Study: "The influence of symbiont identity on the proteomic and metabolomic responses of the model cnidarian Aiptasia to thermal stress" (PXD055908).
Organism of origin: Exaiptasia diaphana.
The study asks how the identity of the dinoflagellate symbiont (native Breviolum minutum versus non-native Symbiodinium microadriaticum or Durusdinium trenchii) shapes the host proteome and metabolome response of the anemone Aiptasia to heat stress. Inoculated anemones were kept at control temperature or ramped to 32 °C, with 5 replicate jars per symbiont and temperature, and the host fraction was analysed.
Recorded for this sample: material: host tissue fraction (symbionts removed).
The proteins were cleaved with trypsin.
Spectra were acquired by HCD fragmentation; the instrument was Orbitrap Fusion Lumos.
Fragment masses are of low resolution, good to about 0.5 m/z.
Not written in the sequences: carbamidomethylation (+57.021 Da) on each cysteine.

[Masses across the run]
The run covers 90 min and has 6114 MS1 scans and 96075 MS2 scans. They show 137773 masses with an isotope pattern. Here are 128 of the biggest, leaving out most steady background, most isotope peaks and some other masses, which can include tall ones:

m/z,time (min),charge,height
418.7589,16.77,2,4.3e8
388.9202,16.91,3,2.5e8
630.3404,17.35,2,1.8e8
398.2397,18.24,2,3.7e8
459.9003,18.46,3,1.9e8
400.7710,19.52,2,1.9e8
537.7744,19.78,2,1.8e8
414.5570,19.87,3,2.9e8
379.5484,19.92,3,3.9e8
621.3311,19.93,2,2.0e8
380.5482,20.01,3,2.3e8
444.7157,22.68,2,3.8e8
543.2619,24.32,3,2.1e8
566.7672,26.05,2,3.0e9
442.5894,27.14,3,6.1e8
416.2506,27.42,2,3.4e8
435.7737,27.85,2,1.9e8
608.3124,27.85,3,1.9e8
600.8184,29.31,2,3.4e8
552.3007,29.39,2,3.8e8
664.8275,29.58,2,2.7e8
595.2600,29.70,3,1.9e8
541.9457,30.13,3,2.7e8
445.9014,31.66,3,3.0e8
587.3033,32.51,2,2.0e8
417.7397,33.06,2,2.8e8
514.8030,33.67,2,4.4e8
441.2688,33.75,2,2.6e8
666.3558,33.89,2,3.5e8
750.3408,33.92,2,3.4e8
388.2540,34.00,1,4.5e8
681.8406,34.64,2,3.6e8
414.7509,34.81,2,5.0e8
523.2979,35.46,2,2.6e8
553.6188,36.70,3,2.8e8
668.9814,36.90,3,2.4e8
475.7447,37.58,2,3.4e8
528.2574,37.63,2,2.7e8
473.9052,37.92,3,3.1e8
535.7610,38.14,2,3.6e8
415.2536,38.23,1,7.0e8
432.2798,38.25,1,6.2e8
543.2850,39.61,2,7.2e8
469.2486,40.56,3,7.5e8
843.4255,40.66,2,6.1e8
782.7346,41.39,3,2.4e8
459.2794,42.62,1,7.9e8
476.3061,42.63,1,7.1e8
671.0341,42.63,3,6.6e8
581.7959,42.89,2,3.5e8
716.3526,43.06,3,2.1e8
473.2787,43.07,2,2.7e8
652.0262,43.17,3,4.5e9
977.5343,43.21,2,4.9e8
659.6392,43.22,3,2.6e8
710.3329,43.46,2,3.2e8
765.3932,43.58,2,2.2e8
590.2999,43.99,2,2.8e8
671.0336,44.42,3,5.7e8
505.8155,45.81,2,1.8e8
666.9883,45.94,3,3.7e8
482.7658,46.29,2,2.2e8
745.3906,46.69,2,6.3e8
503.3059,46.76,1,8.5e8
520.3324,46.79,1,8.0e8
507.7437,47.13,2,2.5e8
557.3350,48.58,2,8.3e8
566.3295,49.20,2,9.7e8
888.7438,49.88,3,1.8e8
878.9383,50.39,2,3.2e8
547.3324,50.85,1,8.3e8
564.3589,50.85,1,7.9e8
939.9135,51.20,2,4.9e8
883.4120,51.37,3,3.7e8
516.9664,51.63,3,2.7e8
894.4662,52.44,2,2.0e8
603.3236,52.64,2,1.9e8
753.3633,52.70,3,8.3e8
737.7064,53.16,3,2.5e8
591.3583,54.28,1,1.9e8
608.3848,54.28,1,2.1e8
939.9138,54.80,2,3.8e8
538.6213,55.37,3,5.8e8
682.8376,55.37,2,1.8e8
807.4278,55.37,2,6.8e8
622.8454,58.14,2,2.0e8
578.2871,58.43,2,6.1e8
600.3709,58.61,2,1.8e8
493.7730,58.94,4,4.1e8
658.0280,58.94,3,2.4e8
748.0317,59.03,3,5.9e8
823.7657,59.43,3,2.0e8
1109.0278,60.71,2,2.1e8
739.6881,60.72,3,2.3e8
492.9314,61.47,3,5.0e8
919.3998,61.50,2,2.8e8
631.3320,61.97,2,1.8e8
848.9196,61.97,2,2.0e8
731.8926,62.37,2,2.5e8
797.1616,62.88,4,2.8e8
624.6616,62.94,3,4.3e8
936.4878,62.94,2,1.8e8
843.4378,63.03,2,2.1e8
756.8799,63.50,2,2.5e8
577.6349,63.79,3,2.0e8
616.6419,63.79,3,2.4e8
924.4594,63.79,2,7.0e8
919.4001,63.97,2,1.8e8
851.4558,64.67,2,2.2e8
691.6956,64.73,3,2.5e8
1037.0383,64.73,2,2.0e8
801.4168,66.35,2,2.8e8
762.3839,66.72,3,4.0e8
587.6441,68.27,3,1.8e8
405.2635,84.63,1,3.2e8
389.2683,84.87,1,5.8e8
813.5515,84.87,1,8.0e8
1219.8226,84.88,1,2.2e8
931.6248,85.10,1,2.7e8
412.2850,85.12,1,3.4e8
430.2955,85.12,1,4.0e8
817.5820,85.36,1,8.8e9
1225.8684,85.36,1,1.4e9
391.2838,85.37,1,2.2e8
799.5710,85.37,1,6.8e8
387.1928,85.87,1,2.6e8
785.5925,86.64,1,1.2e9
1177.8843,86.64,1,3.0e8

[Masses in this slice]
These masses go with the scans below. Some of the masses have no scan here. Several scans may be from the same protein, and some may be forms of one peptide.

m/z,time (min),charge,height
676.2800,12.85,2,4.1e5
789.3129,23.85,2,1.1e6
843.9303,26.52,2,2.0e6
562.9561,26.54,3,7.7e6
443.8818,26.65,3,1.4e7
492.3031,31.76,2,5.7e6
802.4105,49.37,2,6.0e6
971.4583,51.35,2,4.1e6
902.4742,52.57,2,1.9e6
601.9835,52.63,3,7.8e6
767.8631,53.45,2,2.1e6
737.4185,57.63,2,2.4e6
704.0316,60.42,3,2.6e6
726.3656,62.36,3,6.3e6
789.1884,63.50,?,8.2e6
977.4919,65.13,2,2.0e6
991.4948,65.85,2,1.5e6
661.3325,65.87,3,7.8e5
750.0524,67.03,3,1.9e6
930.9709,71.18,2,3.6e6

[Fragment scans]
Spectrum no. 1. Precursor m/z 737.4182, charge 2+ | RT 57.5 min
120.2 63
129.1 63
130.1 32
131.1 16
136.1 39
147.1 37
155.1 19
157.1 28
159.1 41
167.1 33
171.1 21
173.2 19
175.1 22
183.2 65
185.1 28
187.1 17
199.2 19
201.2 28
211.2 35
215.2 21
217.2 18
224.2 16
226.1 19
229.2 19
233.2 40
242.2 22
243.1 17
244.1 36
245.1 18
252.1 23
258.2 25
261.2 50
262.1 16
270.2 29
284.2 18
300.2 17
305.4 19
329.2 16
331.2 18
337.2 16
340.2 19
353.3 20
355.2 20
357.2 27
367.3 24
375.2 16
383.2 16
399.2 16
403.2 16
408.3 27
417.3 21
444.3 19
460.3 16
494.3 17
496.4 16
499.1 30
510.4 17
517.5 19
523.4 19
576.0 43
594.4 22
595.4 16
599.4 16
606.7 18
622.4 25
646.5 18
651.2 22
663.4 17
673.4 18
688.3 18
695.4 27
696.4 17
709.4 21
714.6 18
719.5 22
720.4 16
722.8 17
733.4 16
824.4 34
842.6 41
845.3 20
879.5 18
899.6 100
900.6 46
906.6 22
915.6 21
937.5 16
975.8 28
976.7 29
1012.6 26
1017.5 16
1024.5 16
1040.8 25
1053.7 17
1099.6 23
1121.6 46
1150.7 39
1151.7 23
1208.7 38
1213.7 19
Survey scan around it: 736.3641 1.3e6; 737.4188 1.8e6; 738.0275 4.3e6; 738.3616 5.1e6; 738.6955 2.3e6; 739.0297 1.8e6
Matched peaks:
m/z 147.1: y1
m/z 305.4: y3
m/z 517.5: y5
m/z 842.6: y8
m/z 899.6: y9
m/z 1012.6: y10
m/z 1099.6: y11
m/z 1213.7: y12
m/z 261.2: b2
m/z 375.2: b3
m/z 129.1: y1-H2O
m/z 201.2: y2-NH3
m/z 599.4: y6-NH3
m/z 357.2: b3-H2O
m/z 444.3: b4-H2O
m/z 1053.7: b10-NH3
m/z 233.2: a2
m/z 120.2: F immonium
m/z 900.6: y9 iso1
Best match: IFNSLGPEVLVSAK
Confidence: near certain
Source protein: Uncharacterized protein (A0A913XDE6)

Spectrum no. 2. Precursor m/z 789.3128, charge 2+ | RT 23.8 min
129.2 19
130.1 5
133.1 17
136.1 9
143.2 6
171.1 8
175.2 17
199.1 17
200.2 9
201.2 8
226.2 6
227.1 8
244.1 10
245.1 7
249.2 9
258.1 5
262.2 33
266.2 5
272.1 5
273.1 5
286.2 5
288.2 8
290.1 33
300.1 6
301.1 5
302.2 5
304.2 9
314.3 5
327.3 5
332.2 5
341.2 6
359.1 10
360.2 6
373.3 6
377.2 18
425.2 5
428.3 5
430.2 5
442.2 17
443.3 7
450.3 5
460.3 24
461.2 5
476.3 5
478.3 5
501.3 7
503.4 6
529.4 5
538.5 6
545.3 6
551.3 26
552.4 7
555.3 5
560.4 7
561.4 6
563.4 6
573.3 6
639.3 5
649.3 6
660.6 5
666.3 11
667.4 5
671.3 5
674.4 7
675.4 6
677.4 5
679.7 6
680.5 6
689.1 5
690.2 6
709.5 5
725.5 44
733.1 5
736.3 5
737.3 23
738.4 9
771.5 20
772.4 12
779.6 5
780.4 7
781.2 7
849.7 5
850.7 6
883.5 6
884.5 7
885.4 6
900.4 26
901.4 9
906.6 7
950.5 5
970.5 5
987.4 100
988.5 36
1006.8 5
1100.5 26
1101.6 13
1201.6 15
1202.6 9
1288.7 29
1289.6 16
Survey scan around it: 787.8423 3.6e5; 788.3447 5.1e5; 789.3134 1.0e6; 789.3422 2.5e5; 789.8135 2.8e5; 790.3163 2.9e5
Matched peaks:
m/z 175.2: y1
m/z 551.3: y4
m/z 666.3: y5
m/z 737.3: y6
m/z 900.4: y7
m/z 987.4: y8
m/z 1100.5: y9
m/z 1201.6: y10
m/z 1288.7: y11
m/z 290.1: b2
m/z 377.2: b3
m/z 478.3: b4
m/z 244.1: y2-H2O
m/z 373.3: y3-H2O
m/z 649.3: y5-NH3
m/z 970.5: y8-NH3
m/z 272.1: b2-H2O
m/z 359.1: b3-H2O
m/z 460.3: b4-H2O
m/z 573.3: b5-H2O
m/z 133.1: a1
m/z 450.3: a4
m/z 563.4: a5
m/z 884.5: a8
m/z 262.2: y2 or a2
m/z 780.4: prec-H2O 2+
m/z 136.1: Y immonium
m/z 552.4: y4 iso1
m/z 667.4: y5 iso1
m/z 738.4: y6 iso1
m/z 901.4: y7 iso1
m/z 988.5: y8 iso1
m/z 1101.6: y9 iso1
m/z 1202.6: y10 iso1
m/z 1289.6: y11 iso1
Best match: CESTISYADCESR
Confidence: near certain
Source protein: UPAR/Ly6 domain-containing protein (A0A913X5K0)

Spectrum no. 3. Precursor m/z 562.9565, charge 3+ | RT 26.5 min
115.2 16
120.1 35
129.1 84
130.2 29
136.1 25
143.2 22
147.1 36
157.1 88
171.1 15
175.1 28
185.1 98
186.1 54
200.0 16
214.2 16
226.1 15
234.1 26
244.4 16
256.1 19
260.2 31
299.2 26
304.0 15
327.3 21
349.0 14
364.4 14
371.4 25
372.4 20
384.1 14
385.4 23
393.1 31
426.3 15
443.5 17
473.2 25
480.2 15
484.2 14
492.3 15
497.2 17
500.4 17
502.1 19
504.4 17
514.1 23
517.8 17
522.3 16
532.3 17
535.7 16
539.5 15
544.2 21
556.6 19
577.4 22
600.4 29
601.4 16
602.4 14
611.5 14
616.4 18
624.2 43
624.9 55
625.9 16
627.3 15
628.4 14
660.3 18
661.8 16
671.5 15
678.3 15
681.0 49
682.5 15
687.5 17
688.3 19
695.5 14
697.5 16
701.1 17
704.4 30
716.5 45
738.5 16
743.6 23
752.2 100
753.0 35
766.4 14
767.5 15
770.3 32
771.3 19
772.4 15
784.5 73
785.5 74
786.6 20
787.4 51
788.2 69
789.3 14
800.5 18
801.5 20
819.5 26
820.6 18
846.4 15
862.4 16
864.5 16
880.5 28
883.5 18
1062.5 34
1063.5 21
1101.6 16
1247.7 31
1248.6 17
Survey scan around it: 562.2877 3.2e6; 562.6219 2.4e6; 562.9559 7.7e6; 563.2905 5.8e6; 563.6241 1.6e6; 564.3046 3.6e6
Matched peaks:
m/z 147.1: y1
m/z 260.2: y2
m/z 504.4: y4
m/z 704.4: y6
m/z 819.5: y7
m/z 1062.5: y9
m/z 1247.7: y11
m/z 624.2: y11 2+
m/z 681.0: y12 2+
m/z 716.5: y13 2+
m/z 752.2: y14 2+
m/z 787.4: y15 2+
m/z 185.1: b2
m/z 327.3: b4
m/z 497.2: b6
m/z 492.3: b10 2+
m/z 129.1: y1-H2O
m/z 157.1: a2
m/z 299.2: a4
m/z 1063.5: y9 iso1
m/z 1248.6: y11 iso1
Best match: IAAAIGKDQDAEDEIK
Confidence: near certain
Source protein: Uncharacterized protein (A0A913XDE6)

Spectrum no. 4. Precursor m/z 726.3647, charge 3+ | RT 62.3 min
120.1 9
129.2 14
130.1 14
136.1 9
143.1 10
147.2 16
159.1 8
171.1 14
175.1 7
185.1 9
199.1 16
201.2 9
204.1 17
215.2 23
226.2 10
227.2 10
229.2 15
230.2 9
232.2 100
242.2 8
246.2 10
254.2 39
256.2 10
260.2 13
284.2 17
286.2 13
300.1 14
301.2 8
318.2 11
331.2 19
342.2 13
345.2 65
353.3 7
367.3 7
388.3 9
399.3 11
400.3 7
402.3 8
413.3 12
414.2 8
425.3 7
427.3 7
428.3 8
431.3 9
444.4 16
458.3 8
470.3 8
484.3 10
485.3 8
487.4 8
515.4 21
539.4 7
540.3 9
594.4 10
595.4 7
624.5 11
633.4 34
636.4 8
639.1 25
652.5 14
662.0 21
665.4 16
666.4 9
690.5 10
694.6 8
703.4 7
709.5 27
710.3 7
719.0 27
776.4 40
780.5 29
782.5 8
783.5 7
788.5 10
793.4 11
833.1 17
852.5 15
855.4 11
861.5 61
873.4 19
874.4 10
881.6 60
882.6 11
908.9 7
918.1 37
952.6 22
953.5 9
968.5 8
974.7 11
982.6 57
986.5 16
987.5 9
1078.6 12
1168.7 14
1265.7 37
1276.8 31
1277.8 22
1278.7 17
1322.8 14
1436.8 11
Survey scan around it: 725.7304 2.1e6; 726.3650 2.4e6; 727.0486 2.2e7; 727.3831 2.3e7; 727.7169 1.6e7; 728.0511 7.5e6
Matched peaks:
m/z 147.2: y1
m/z 204.1: y2
m/z 318.2: y3
m/z 431.3: y4
m/z 594.4: y5
m/z 665.4: y6
m/z 793.4: y7
m/z 1078.6: y10
m/z 873.4: b7
m/z 986.5: b8
m/z 636.4: b11 2+
m/z 129.2: y1-H2O
m/z 413.3: y4-H2O
m/z 776.4: y7-NH3
m/z 855.4: b7-H2O
m/z 968.5: b8-H2O
m/z 136.1: Y immonium
m/z 666.4: y6 iso1
m/z 874.4: b7 iso1
Best match: ETDNRQEIIDGLQAYINGK
Confidence: near certain
Source protein: Uncharacterized protein (A0A913XDE6)

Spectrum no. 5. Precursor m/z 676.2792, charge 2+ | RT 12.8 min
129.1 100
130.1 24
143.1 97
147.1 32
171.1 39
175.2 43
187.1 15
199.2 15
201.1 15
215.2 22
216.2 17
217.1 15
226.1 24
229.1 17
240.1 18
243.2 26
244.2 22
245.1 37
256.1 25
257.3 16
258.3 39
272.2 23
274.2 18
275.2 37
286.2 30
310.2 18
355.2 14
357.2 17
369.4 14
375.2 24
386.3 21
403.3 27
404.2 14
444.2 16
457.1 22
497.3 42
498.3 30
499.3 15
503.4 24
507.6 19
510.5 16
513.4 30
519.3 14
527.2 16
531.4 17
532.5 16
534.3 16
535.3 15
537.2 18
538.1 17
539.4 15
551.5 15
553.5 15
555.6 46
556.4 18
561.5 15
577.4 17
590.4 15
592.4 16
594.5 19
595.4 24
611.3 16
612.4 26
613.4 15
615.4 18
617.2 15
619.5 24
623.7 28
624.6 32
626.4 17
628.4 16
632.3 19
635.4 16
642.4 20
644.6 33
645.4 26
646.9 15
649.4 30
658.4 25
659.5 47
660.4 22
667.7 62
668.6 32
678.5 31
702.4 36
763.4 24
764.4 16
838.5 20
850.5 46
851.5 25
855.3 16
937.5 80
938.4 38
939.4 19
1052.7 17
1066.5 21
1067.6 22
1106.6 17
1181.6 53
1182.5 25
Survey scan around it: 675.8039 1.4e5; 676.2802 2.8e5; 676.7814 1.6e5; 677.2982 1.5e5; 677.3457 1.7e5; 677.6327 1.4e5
Matched peaks:
m/z 175.2: y1
m/z 375.2: y3
m/z 535.3: y4
m/z 649.4: y5
m/z 763.4: y6
m/z 850.5: y7
m/z 937.5: y8
m/z 1066.5: y9
m/z 1181.6: y10
m/z 171.1: b2
m/z 286.2: b3
m/z 357.2: y3-H2O
m/z 632.3: y5-NH3
m/z 143.1: a2
m/z 258.3: a3
m/z 667.7: prec-H2O 2+
m/z 764.4: y6 iso1
m/z 851.5: y7 iso1
m/z 938.4: y8 iso1
m/z 1182.5: y10 iso1
Best match: GIDESSNNCAER
Confidence: near certain
Source protein: Uncharacterized protein (A0A913XDE6)

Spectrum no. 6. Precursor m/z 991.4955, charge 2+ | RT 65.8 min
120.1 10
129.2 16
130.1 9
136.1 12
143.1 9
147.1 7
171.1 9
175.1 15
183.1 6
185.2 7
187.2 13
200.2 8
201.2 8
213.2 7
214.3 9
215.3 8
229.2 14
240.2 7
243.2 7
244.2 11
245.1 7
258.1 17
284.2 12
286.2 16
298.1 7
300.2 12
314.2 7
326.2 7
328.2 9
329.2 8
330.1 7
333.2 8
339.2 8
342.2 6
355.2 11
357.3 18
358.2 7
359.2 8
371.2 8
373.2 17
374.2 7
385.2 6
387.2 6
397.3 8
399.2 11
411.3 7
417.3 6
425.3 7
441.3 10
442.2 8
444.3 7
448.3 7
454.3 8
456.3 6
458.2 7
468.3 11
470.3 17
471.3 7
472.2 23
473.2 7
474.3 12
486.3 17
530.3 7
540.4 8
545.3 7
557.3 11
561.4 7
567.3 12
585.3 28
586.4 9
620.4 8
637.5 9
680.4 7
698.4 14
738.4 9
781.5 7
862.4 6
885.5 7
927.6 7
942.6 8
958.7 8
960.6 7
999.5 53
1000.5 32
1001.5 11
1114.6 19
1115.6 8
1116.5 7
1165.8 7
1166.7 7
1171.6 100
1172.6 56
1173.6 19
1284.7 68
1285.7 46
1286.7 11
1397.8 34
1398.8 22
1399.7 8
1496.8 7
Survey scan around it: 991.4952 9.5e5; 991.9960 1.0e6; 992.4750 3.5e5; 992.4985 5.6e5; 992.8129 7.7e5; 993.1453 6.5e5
Matched peaks:
m/z 175.1: y1
m/z 417.3: y3
m/z 474.3: y4
m/z 637.5: y5
m/z 738.4: y6
m/z 885.5: y7
m/z 942.6: y8
m/z 999.5: y9
m/z 1114.6: y10
m/z 1171.6: y11
m/z 1284.7: y12
m/z 1397.8: y13
m/z 1496.8: y14
m/z 229.2: b2
m/z 300.2: b3
m/z 357.3: b4
m/z 486.3: b5
m/z 585.3: b6
m/z 698.4: b7
m/z 286.2: y2-H2O
m/z 399.2: y3-H2O
m/z 456.3: y4-H2O
m/z 620.4: y5-NH3
m/z 339.2: b4-H2O
m/z 468.3: b5-H2O
m/z 567.3: b6-H2O
m/z 680.4: b7-H2O
m/z 201.2: a2
m/z 458.2: a5
m/z 557.3: a6
m/z 120.1: F immonium
m/z 136.1: Y immonium
m/z 586.4: b6 iso1
m/z 1000.5: y9 iso1
m/z 1115.6: y10 iso1
m/z 1172.6: y11 iso1
m/z 1285.7: y12 iso1
m/z 1398.8: y13 iso1
Best match: LDAGEVIIGDGGFTYGLER
Confidence: near certain
Source protein: a variant or close relative of Hcy-binding domain-containing protein (A0A913XCP6)

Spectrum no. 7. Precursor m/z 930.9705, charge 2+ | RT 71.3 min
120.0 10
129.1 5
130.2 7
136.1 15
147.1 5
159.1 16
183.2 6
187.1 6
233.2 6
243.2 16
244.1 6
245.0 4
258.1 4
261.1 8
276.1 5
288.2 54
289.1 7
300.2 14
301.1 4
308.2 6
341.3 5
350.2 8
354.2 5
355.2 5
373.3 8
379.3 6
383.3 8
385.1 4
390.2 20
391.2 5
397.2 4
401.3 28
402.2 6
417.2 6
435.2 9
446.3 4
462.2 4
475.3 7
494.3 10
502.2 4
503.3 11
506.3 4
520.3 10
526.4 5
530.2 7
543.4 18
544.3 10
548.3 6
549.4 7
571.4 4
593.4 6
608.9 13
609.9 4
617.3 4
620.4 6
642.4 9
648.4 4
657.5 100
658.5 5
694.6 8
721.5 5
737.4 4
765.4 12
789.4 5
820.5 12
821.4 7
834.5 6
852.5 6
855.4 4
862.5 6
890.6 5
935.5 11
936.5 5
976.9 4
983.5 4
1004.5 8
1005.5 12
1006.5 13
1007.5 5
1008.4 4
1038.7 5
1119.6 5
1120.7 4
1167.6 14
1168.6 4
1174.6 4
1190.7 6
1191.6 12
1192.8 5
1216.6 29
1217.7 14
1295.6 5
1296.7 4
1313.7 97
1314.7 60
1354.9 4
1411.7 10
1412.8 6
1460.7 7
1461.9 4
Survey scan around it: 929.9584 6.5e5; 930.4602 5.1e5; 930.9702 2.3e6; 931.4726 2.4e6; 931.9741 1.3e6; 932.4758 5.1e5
Matched peaks:
m/z 147.1: y1
m/z 276.1: y2
m/z 462.2: y3
m/z 549.4: y4
m/z 620.4: y5
m/z 721.5: y6
m/z 820.5: y7
m/z 935.5: y8
m/z 1006.5: y9
m/z 1119.6: y10
m/z 1216.6: y11
m/z 608.9: y11 2+
m/z 1313.7: y12
m/z 657.5: y12 2+
m/z 1460.7: y13
m/z 288.2: b3
m/z 401.3: b4
m/z 548.3: b5
m/z 129.1: y1-H2O
m/z 130.2: y1-NH3
m/z 258.1: y2-H2O
m/z 383.3: b4-H2O
m/z 530.2: b5-H2O
m/z 373.3: a4
m/z 520.3: a5
m/z 617.3: a6
m/z 120.0: F immonium
m/z 402.2: b4 iso1
m/z 821.4: y7 iso1
m/z 936.5: y8 iso1
m/z 1007.5: y9 iso1
m/z 1120.7: y10 iso1
m/z 1217.7: y11 iso1
m/z 1314.7: y12 iso1
m/z 1461.9: y13 iso1
Best match: TGELFPPLADVTASWEK
Confidence: near certain
Source protein: Uncharacterized protein (A0A913XDE6)

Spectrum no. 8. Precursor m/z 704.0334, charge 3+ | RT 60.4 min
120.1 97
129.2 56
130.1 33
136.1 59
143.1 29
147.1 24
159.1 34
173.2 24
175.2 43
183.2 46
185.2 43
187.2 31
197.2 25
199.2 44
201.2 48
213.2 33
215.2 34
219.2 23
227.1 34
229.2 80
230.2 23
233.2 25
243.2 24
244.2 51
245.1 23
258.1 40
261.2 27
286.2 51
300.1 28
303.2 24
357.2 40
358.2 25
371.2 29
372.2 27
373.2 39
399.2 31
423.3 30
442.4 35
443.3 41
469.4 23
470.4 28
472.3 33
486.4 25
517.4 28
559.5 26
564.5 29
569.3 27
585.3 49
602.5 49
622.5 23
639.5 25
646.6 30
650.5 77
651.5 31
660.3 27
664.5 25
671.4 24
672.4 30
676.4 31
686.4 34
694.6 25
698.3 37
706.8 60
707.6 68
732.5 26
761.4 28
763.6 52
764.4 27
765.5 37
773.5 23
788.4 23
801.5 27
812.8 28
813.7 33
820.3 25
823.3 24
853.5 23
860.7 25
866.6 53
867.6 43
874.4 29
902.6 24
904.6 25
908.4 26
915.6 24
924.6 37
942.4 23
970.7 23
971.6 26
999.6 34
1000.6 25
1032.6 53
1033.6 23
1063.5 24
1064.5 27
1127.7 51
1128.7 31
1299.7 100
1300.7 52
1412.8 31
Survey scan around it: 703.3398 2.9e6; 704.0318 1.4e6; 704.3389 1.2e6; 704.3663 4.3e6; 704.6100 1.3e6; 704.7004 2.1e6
Matched peaks:
m/z 175.2: y1
m/z 303.2: y2
m/z 602.5: y5
m/z 765.5: y6
m/z 866.6: y7
m/z 1127.7: y10
m/z 564.5: y10 2+
m/z 1299.7: y12
m/z 650.5: y12 2+
m/z 1412.8: y13
m/z 706.8: y13 2+
m/z 763.6: y14 2+
m/z 229.2: b2
m/z 300.1: b3
m/z 357.2: b4
m/z 486.4: b5
m/z 585.3: b6
m/z 904.6: b18 2+
m/z 664.5: b14-H2O 2+
m/z 201.2: a2
m/z 120.1: F immonium
m/z 136.1: Y immonium
m/z 1128.7: y10 iso1
m/z 1300.7: y12 iso1
Best match: LDAGEVIIGDGGFTYGLEKR
Confidence: near certain
Source protein: Hcy-binding domain-containing protein (A0A913XCP6)

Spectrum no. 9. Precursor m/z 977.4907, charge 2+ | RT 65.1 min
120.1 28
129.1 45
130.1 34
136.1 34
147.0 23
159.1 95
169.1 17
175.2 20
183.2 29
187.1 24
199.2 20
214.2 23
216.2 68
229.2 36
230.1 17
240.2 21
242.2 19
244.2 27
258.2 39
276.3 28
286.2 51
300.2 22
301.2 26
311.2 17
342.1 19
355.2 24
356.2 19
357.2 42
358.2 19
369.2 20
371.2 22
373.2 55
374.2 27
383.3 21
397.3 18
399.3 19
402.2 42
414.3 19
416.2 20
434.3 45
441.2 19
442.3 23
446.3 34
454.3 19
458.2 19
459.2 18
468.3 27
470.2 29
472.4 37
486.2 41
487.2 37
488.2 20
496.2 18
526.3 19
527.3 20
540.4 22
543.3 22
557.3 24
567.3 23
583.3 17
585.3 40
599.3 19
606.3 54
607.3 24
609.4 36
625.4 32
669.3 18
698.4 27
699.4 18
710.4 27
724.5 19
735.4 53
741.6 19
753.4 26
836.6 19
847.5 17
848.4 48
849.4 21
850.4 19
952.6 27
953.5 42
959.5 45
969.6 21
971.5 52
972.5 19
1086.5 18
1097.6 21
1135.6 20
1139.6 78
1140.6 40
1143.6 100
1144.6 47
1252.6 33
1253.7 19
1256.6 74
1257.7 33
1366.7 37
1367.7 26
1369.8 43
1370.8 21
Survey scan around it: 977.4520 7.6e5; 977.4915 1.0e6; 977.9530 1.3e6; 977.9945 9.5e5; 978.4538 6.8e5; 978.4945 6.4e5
Against scan 8, the neutral mass is about 156.11 Da lighter. Recurring here: that scan's b2, b3, b4, b5 and b6. Moved by the same mass: that scan's y2 to 147.0 (y1 here), y5 to 446.3 (y4 here), y6 to 609.4 (y5 here), y7 to 710.4 (y6 here), y10 to 971.5 (y9 here).
Matched peaks:
m/z 147.0: y1
m/z 276.3: y2
m/z 446.3: y4
m/z 609.4: y5
m/z 710.4: y6
m/z 971.5: y9
m/z 1086.5: y10
m/z 1143.6: y11
m/z 1256.6: y12
m/z 1369.8: y13
m/z 735.4: y14 2+
m/z 229.2: b2
m/z 300.2: b3
m/z 357.2: b4
m/z 486.2: b5
m/z 585.3: b6
m/z 698.4: b7
m/z 1097.6: b12
m/z 129.1: y1-H2O
m/z 371.2: y3-H2O
m/z 468.3: b5-H2O
m/z 567.3: b6-H2O
m/z 458.2: a5
m/z 557.3: a6
m/z 120.1: F immonium
m/z 136.1: Y immonium
m/z 972.5: y9 iso1
m/z 1144.6: y11 iso1
m/z 1257.7: y12 iso1
m/z 1370.8: y13 iso1
Best match: LDAGEVIIGDGGFTYGLEK
Confidence: near certain
Source protein: Hcy-binding domain-containing protein (A0A913XCP6)

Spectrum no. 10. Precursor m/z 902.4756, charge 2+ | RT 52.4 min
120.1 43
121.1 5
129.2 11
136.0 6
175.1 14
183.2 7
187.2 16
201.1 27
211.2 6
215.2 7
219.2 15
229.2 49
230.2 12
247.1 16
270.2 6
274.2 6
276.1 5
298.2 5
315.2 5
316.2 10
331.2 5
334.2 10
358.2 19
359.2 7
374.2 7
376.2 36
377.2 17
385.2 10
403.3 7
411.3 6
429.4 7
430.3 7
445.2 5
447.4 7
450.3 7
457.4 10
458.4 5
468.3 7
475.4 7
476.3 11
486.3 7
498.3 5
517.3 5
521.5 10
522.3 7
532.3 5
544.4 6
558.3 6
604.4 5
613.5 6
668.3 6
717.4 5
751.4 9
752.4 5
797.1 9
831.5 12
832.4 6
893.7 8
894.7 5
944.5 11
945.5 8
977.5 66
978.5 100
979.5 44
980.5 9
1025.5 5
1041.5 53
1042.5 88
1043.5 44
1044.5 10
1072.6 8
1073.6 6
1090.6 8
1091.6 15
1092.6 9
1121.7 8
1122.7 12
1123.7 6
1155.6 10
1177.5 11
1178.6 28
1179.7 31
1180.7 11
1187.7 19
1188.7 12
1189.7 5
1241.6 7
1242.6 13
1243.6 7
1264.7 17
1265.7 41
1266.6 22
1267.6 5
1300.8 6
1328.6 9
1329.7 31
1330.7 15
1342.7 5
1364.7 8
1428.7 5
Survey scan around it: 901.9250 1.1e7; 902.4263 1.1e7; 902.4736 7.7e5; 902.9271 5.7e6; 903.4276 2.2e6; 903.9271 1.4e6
Matched peaks:
m/z 175.1: y1
m/z 276.1: y2
m/z 476.3: y4
m/z 604.4: y5
m/z 717.4: y6
m/z 831.5: y7
m/z 944.5: y8
m/z 1072.6: y9
m/z 1187.7: y10
m/z 215.2: b2
m/z 403.3: b4
m/z 1328.6: b12
m/z 385.2: b4-H2O
m/z 486.3: b5-H2O
m/z 187.2: a2
m/z 274.2: a3
m/z 1073.6: y9 iso1
m/z 1188.7: y10 iso1
Best match: TLSTTIDQINLQAETR
Confidence: very likely
Source protein: Uncharacterized protein (A0A913XDE6)

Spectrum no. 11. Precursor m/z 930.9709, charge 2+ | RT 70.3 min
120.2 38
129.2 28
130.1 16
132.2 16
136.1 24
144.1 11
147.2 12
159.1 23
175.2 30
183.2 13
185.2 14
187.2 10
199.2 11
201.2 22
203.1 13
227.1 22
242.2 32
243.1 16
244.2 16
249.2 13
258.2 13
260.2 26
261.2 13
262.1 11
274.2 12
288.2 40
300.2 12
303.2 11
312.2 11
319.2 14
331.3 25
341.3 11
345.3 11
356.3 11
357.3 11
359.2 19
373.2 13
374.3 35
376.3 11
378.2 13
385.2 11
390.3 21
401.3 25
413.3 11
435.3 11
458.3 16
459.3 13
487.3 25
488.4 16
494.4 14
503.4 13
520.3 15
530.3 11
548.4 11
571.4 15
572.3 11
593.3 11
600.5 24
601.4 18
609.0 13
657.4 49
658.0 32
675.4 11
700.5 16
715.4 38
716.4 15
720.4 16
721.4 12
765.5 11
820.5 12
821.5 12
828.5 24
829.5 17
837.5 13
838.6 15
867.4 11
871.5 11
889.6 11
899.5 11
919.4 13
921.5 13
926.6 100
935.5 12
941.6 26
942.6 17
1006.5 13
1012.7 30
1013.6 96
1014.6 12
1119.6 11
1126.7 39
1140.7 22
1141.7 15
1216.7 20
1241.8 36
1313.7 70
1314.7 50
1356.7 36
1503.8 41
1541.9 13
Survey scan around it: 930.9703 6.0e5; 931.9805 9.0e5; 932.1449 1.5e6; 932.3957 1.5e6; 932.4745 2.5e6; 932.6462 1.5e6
Same precursor as scan 7. Shared peaks include that scan's y7, y8, y9, y10, y11, y11 2+, y12 and y12 2+.
Matched peaks:
m/z 147.2: y1
m/z 721.4: y6
m/z 820.5: y7
m/z 935.5: y8
m/z 1006.5: y9
m/z 1119.6: y10
m/z 1216.7: y11
m/z 609.0: y11 2+
m/z 1313.7: y12
m/z 657.4: y12 2+
m/z 288.2: b3
m/z 401.3: b4
m/z 548.4: b5
m/z 926.6: b9
m/z 1140.7: b11
m/z 1241.8: b12
m/z 129.2: y1-H2O
m/z 258.2: y2-H2O
m/z 530.3: b5-H2O
m/z 837.5: b8-H2O
m/z 260.2: a3
m/z 373.2: a4
m/z 520.3: a5
m/z 120.2: F immonium
m/z 1141.7: b11 iso1
m/z 1314.7: y12 iso1
Best match: TGELFPPLADVTASWEK
Confidence: near certain
Source protein: Uncharacterized protein (A0A913XDE6)

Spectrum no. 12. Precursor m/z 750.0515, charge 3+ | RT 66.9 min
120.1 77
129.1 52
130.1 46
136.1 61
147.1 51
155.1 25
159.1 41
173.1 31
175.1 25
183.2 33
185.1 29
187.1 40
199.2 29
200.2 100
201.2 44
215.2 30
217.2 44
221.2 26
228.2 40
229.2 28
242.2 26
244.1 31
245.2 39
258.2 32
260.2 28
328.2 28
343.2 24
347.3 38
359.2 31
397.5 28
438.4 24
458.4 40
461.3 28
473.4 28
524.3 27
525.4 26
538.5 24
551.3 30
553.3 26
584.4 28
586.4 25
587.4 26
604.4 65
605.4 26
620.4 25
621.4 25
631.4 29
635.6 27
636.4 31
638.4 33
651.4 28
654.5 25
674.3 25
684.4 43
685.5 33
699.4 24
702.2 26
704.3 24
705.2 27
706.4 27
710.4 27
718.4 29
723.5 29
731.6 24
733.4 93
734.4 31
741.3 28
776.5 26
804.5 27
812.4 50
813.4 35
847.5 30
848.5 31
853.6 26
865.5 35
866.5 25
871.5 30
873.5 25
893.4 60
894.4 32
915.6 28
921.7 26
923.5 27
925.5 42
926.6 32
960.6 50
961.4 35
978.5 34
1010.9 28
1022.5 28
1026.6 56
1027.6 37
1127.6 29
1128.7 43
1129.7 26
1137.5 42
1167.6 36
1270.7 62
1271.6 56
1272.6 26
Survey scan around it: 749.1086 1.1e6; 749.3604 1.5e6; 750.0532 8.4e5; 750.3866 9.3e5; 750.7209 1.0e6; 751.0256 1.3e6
Matched peaks:
m/z 147.1: y1
m/z 260.2: y2
m/z 524.3: y4
m/z 684.4: y5
m/z 812.4: y6
m/z 925.5: y7
m/z 1026.6: y8
m/z 587.4: y9 2+
m/z 1270.7: y10
m/z 804.5: y13 2+
m/z 1010.9: y17 2+
m/z 228.2: b2
m/z 865.5: b8
m/z 978.5: b9
m/z 538.5: b10 2+
m/z 129.1: y1-H2O
m/z 242.2: y2-H2O
m/z 847.5: b8-H2O
m/z 200.2: a2
m/z 120.1: F immonium
m/z 136.1: Y immonium
m/z 866.5: b8 iso1
m/z 926.6: y7 iso1
m/z 1027.6: y8 iso1
m/z 1271.6: y10 iso1
Best match: NLNDALHSIPFTLQCYTIK
Confidence: near certain
Source protein: Uncharacterized protein (A0A913XDE6)

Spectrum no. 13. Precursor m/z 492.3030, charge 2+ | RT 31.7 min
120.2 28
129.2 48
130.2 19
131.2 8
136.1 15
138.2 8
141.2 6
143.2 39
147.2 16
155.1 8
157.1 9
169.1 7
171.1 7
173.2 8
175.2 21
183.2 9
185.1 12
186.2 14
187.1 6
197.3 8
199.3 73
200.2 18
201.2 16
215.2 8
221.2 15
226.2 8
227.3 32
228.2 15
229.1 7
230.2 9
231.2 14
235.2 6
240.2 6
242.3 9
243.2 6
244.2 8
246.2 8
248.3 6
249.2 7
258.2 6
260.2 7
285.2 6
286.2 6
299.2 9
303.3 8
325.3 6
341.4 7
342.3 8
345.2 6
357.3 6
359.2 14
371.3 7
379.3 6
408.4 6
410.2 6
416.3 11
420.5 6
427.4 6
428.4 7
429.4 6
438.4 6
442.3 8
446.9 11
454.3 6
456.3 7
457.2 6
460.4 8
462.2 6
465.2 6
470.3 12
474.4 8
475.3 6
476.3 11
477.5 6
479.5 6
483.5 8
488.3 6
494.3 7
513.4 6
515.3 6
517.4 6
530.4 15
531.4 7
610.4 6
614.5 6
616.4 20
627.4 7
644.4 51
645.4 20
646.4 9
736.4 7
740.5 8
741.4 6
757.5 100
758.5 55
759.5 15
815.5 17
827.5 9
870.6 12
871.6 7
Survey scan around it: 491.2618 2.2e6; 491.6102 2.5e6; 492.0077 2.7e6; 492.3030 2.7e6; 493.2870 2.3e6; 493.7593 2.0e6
Matched peaks:
m/z 175.2: y1
m/z 303.3: y2
m/z 416.3: y3
m/z 530.4: y4
m/z 644.4: y5
m/z 757.5: y6
m/z 870.6: y7
m/z 227.3: b2
m/z 454.3: b4
m/z 157.1: y1-H2O
m/z 627.4: y5-NH3
m/z 740.5: y6-NH3
m/z 199.3: a2
m/z 483.5: prec-H2O 2+
m/z 531.4: y4 iso1
m/z 645.4: y5 iso1
m/z 758.5: y6 iso1
m/z 871.6: y7 iso1
Best match: LIINNLQR
Confidence: near certain
Source protein: Uncharacterized protein (A0A913XDE6)

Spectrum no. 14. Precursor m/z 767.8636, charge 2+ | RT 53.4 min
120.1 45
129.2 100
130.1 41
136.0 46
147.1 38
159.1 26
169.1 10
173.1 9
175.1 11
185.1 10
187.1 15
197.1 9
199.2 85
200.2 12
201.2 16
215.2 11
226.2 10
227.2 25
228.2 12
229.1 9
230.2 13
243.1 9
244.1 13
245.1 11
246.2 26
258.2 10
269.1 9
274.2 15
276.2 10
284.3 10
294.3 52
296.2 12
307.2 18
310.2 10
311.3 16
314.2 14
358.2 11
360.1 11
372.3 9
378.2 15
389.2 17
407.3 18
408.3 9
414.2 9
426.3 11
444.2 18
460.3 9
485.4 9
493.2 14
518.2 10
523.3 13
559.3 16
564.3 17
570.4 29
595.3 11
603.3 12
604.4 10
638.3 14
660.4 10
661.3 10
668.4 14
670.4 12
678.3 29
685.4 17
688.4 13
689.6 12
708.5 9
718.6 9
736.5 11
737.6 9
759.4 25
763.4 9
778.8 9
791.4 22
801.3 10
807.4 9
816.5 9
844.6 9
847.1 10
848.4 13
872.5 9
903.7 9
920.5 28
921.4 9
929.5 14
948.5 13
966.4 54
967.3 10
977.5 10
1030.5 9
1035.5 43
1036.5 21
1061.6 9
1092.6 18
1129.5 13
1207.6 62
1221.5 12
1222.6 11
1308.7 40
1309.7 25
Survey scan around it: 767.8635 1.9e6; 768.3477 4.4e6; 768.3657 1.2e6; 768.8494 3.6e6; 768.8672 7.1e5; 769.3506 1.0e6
Matched peaks:
m/z 147.1: y1
m/z 307.2: y2
m/z 378.2: y3
m/z 493.2: y4
m/z 564.3: y5
m/z 678.3: y6
m/z 791.4: y7
m/z 920.5: y8
m/z 1035.5: y9
m/z 1221.5: y10
m/z 1308.7: y11
m/z 227.2: b2
m/z 314.2: b3
m/z 129.2: y1-H2O
m/z 661.3: y6-NH3
m/z 296.2: b3-H2O
m/z 199.2: a2
m/z 159.1: W immonium
m/z 921.4: y8 iso1
m/z 1036.5: y9 iso1
m/z 1309.7: y11 iso1
Best match: LISWDEINADACK
Confidence: near certain
Source protein: Hcy-binding domain-containing protein (A0A913XCP6)

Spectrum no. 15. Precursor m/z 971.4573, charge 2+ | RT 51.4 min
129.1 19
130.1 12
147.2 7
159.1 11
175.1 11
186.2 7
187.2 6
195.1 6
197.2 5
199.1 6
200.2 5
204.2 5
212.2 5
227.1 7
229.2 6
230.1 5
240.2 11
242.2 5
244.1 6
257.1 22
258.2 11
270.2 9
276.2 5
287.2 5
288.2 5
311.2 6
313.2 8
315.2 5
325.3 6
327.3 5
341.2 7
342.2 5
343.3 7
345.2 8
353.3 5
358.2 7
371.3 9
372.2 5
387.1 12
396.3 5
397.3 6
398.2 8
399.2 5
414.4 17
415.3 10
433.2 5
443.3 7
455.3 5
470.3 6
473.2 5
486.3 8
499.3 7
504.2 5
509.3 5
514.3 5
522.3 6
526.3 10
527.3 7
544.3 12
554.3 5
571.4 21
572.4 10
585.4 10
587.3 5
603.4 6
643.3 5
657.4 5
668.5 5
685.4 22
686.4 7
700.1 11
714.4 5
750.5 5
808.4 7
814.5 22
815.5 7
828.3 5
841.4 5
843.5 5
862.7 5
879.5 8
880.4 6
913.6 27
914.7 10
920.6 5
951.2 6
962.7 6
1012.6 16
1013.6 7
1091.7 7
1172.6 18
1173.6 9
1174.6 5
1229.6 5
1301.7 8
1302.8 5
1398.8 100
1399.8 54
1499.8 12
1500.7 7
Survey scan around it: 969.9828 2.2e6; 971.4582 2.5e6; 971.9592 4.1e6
Matched peaks:
m/z 175.1: y1
m/z 345.2: y3
m/z 571.4: y5
m/z 685.4: y6
m/z 814.5: y7
m/z 913.6: y8
m/z 1012.6: y9
m/z 1172.6: y10
m/z 1301.7: y11
m/z 1398.8: y12
m/z 700.1: y12 2+
m/z 1499.8: y13
m/z 750.5: y13 2+
m/z 843.5: y14 2+
m/z 129.1: b2
m/z 257.1: b3
m/z 443.3: b4
m/z 544.3: b5
m/z 327.3: y3-H2O
m/z 554.3: y5-NH3
m/z 668.5: y6-NH3
m/z 240.2: b3-NH3
m/z 526.3: b5-H2O
m/z 229.2: a3
m/z 1229.6: a11
m/z 159.1: W immonium
m/z 572.4: y5 iso1
m/z 686.4: y6 iso1
m/z 815.5: y7 iso1
m/z 914.7: y8 iso1
m/z 1013.6: y9 iso1
m/z 1173.6: y10 iso1
m/z 1302.8: y11 iso1
m/z 1399.8: y12 iso1
m/z 1500.7: y13 iso1
Best match: AGQWTPECVVENPEAVR
Confidence: near certain
Source protein: Hcy-binding domain-containing protein (A0A913XCP6)

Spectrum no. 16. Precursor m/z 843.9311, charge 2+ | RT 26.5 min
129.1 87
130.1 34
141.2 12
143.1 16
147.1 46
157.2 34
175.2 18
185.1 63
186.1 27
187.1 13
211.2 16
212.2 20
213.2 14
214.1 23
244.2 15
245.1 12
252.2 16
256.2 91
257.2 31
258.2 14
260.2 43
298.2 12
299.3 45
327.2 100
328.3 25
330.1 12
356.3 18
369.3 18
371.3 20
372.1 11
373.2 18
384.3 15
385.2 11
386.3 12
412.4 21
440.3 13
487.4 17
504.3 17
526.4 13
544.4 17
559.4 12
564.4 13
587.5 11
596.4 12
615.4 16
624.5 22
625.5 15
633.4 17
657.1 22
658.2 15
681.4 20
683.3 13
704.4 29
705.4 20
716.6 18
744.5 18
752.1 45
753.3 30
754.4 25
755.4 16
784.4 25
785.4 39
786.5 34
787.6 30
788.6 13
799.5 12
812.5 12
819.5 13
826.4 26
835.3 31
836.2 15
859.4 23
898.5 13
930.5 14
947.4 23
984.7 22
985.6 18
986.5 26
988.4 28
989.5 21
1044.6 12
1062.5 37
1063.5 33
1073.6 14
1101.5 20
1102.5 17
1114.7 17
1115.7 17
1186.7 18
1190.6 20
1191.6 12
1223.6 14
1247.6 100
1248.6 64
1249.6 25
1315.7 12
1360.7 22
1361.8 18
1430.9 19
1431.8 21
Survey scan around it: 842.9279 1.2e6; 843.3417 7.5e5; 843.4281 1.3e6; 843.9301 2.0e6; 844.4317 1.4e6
The same neutral mass as scan 3, in a different charge state and at about the same time. Shared peaks include scan 3's y4, y6, y7, y9, y11, y11 2+, y13 2+ and y14 2+.
Matched peaks:
m/z 147.1: y1
m/z 260.2: y2
m/z 504.3: y4
m/z 633.4: y5
m/z 704.4: y6
m/z 819.5: y7
m/z 947.4: y8
m/z 1062.5: y9
m/z 1190.6: y10
m/z 1247.6: y11
m/z 624.5: y11 2+
m/z 1360.7: y12
m/z 1431.8: y13
m/z 716.6: y13 2+
m/z 752.1: y14 2+
m/z 185.1: b2
m/z 256.2: b3
m/z 327.2: b4
m/z 440.3: b5
m/z 625.5: b7
m/z 129.1: y1-H2O
m/z 371.3: y3-H2O
m/z 157.2: a2
m/z 412.4: a5
m/z 835.3: prec-H2O 2+
m/z 1191.6: y10 iso1
m/z 1248.6: y11 iso1
m/z 1361.8: y12 iso1
Best match: IAAAIGKDQDAEDEIK
Confidence: near certain
Source protein: Uncharacterized protein (A0A913XDE6)

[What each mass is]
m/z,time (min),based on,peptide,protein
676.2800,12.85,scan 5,GIDESSNNCAER,Uncharacterized protein (A0A913XDE6)
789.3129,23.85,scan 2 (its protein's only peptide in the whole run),CESTISYADCESR,UPAR/Ly6 domain-containing protein (A0A913X5K0) (rests on one peptide)
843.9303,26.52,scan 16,IAAAIGKDQDAEDEIK,Uncharacterized protein (A0A913XDE6)
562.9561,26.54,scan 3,IAAAIGKDQDAEDEIK,Uncharacterized protein (A0A913XDE6)
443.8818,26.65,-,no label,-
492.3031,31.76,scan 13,LIINNLQR,Uncharacterized protein (A0A913XDE6)
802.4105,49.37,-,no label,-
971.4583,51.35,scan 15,AGQWTPECVVENPEAVR,Hcy-binding domain-containing protein (A0A913XCP6)
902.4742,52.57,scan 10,TLSTTIDQINLQAETR,Uncharacterized protein (A0A913XDE6)
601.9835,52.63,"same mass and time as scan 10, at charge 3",TLSTTIDQINLQAETR,Uncharacterized protein (A0A913XDE6)
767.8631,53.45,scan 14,LISWDEINADACK,Hcy-binding domain-containing protein (A0A913XCP6)
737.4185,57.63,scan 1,IFNSLGPEVLVSAK,Uncharacterized protein (A0A913XDE6)
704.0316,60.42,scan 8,LDAGEVIIGDGGFTYGLEKR,Hcy-binding domain-containing protein (A0A913XCP6)
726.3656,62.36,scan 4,ETDNRQEIIDGLQAYINGK,Uncharacterized protein (A0A913XDE6)
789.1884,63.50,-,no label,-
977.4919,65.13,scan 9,LDAGEVIIGDGGFTYGLEK,Hcy-binding domain-containing protein (A0A913XCP6)
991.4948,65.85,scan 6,LDAGEVIIGDGGFTYGLER,a variant or close relative of Hcy-binding domain-containing protein (A0A913XCP6)
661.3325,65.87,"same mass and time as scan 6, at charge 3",LDAGEVIIGDGGFTYGLER,a variant or close relative of Hcy-binding domain-containing protein (A0A913XCP6)
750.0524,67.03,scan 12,NLNDALHSIPFTLQCYTIK,Uncharacterized protein (A0A913XDE6)
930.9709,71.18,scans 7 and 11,TGELFPPLADVTASWEK,Uncharacterized protein (A0A913XDE6)

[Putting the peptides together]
- Scans 1, 3, 4, 5, 7, 10, 11, 12, 13 and 16: 8 peptides of Uncharacterized protein (A0A913XDE6). These scans cover residues 140-155, 184-197, 426-444, 455-481, 511-539 and 576-591 of its 683 residues.
- Scans 6, 8, 9, 14 and 15: 5 peptides of Hcy-binding domain-containing protein (A0A913XCP6) or of its close relatives.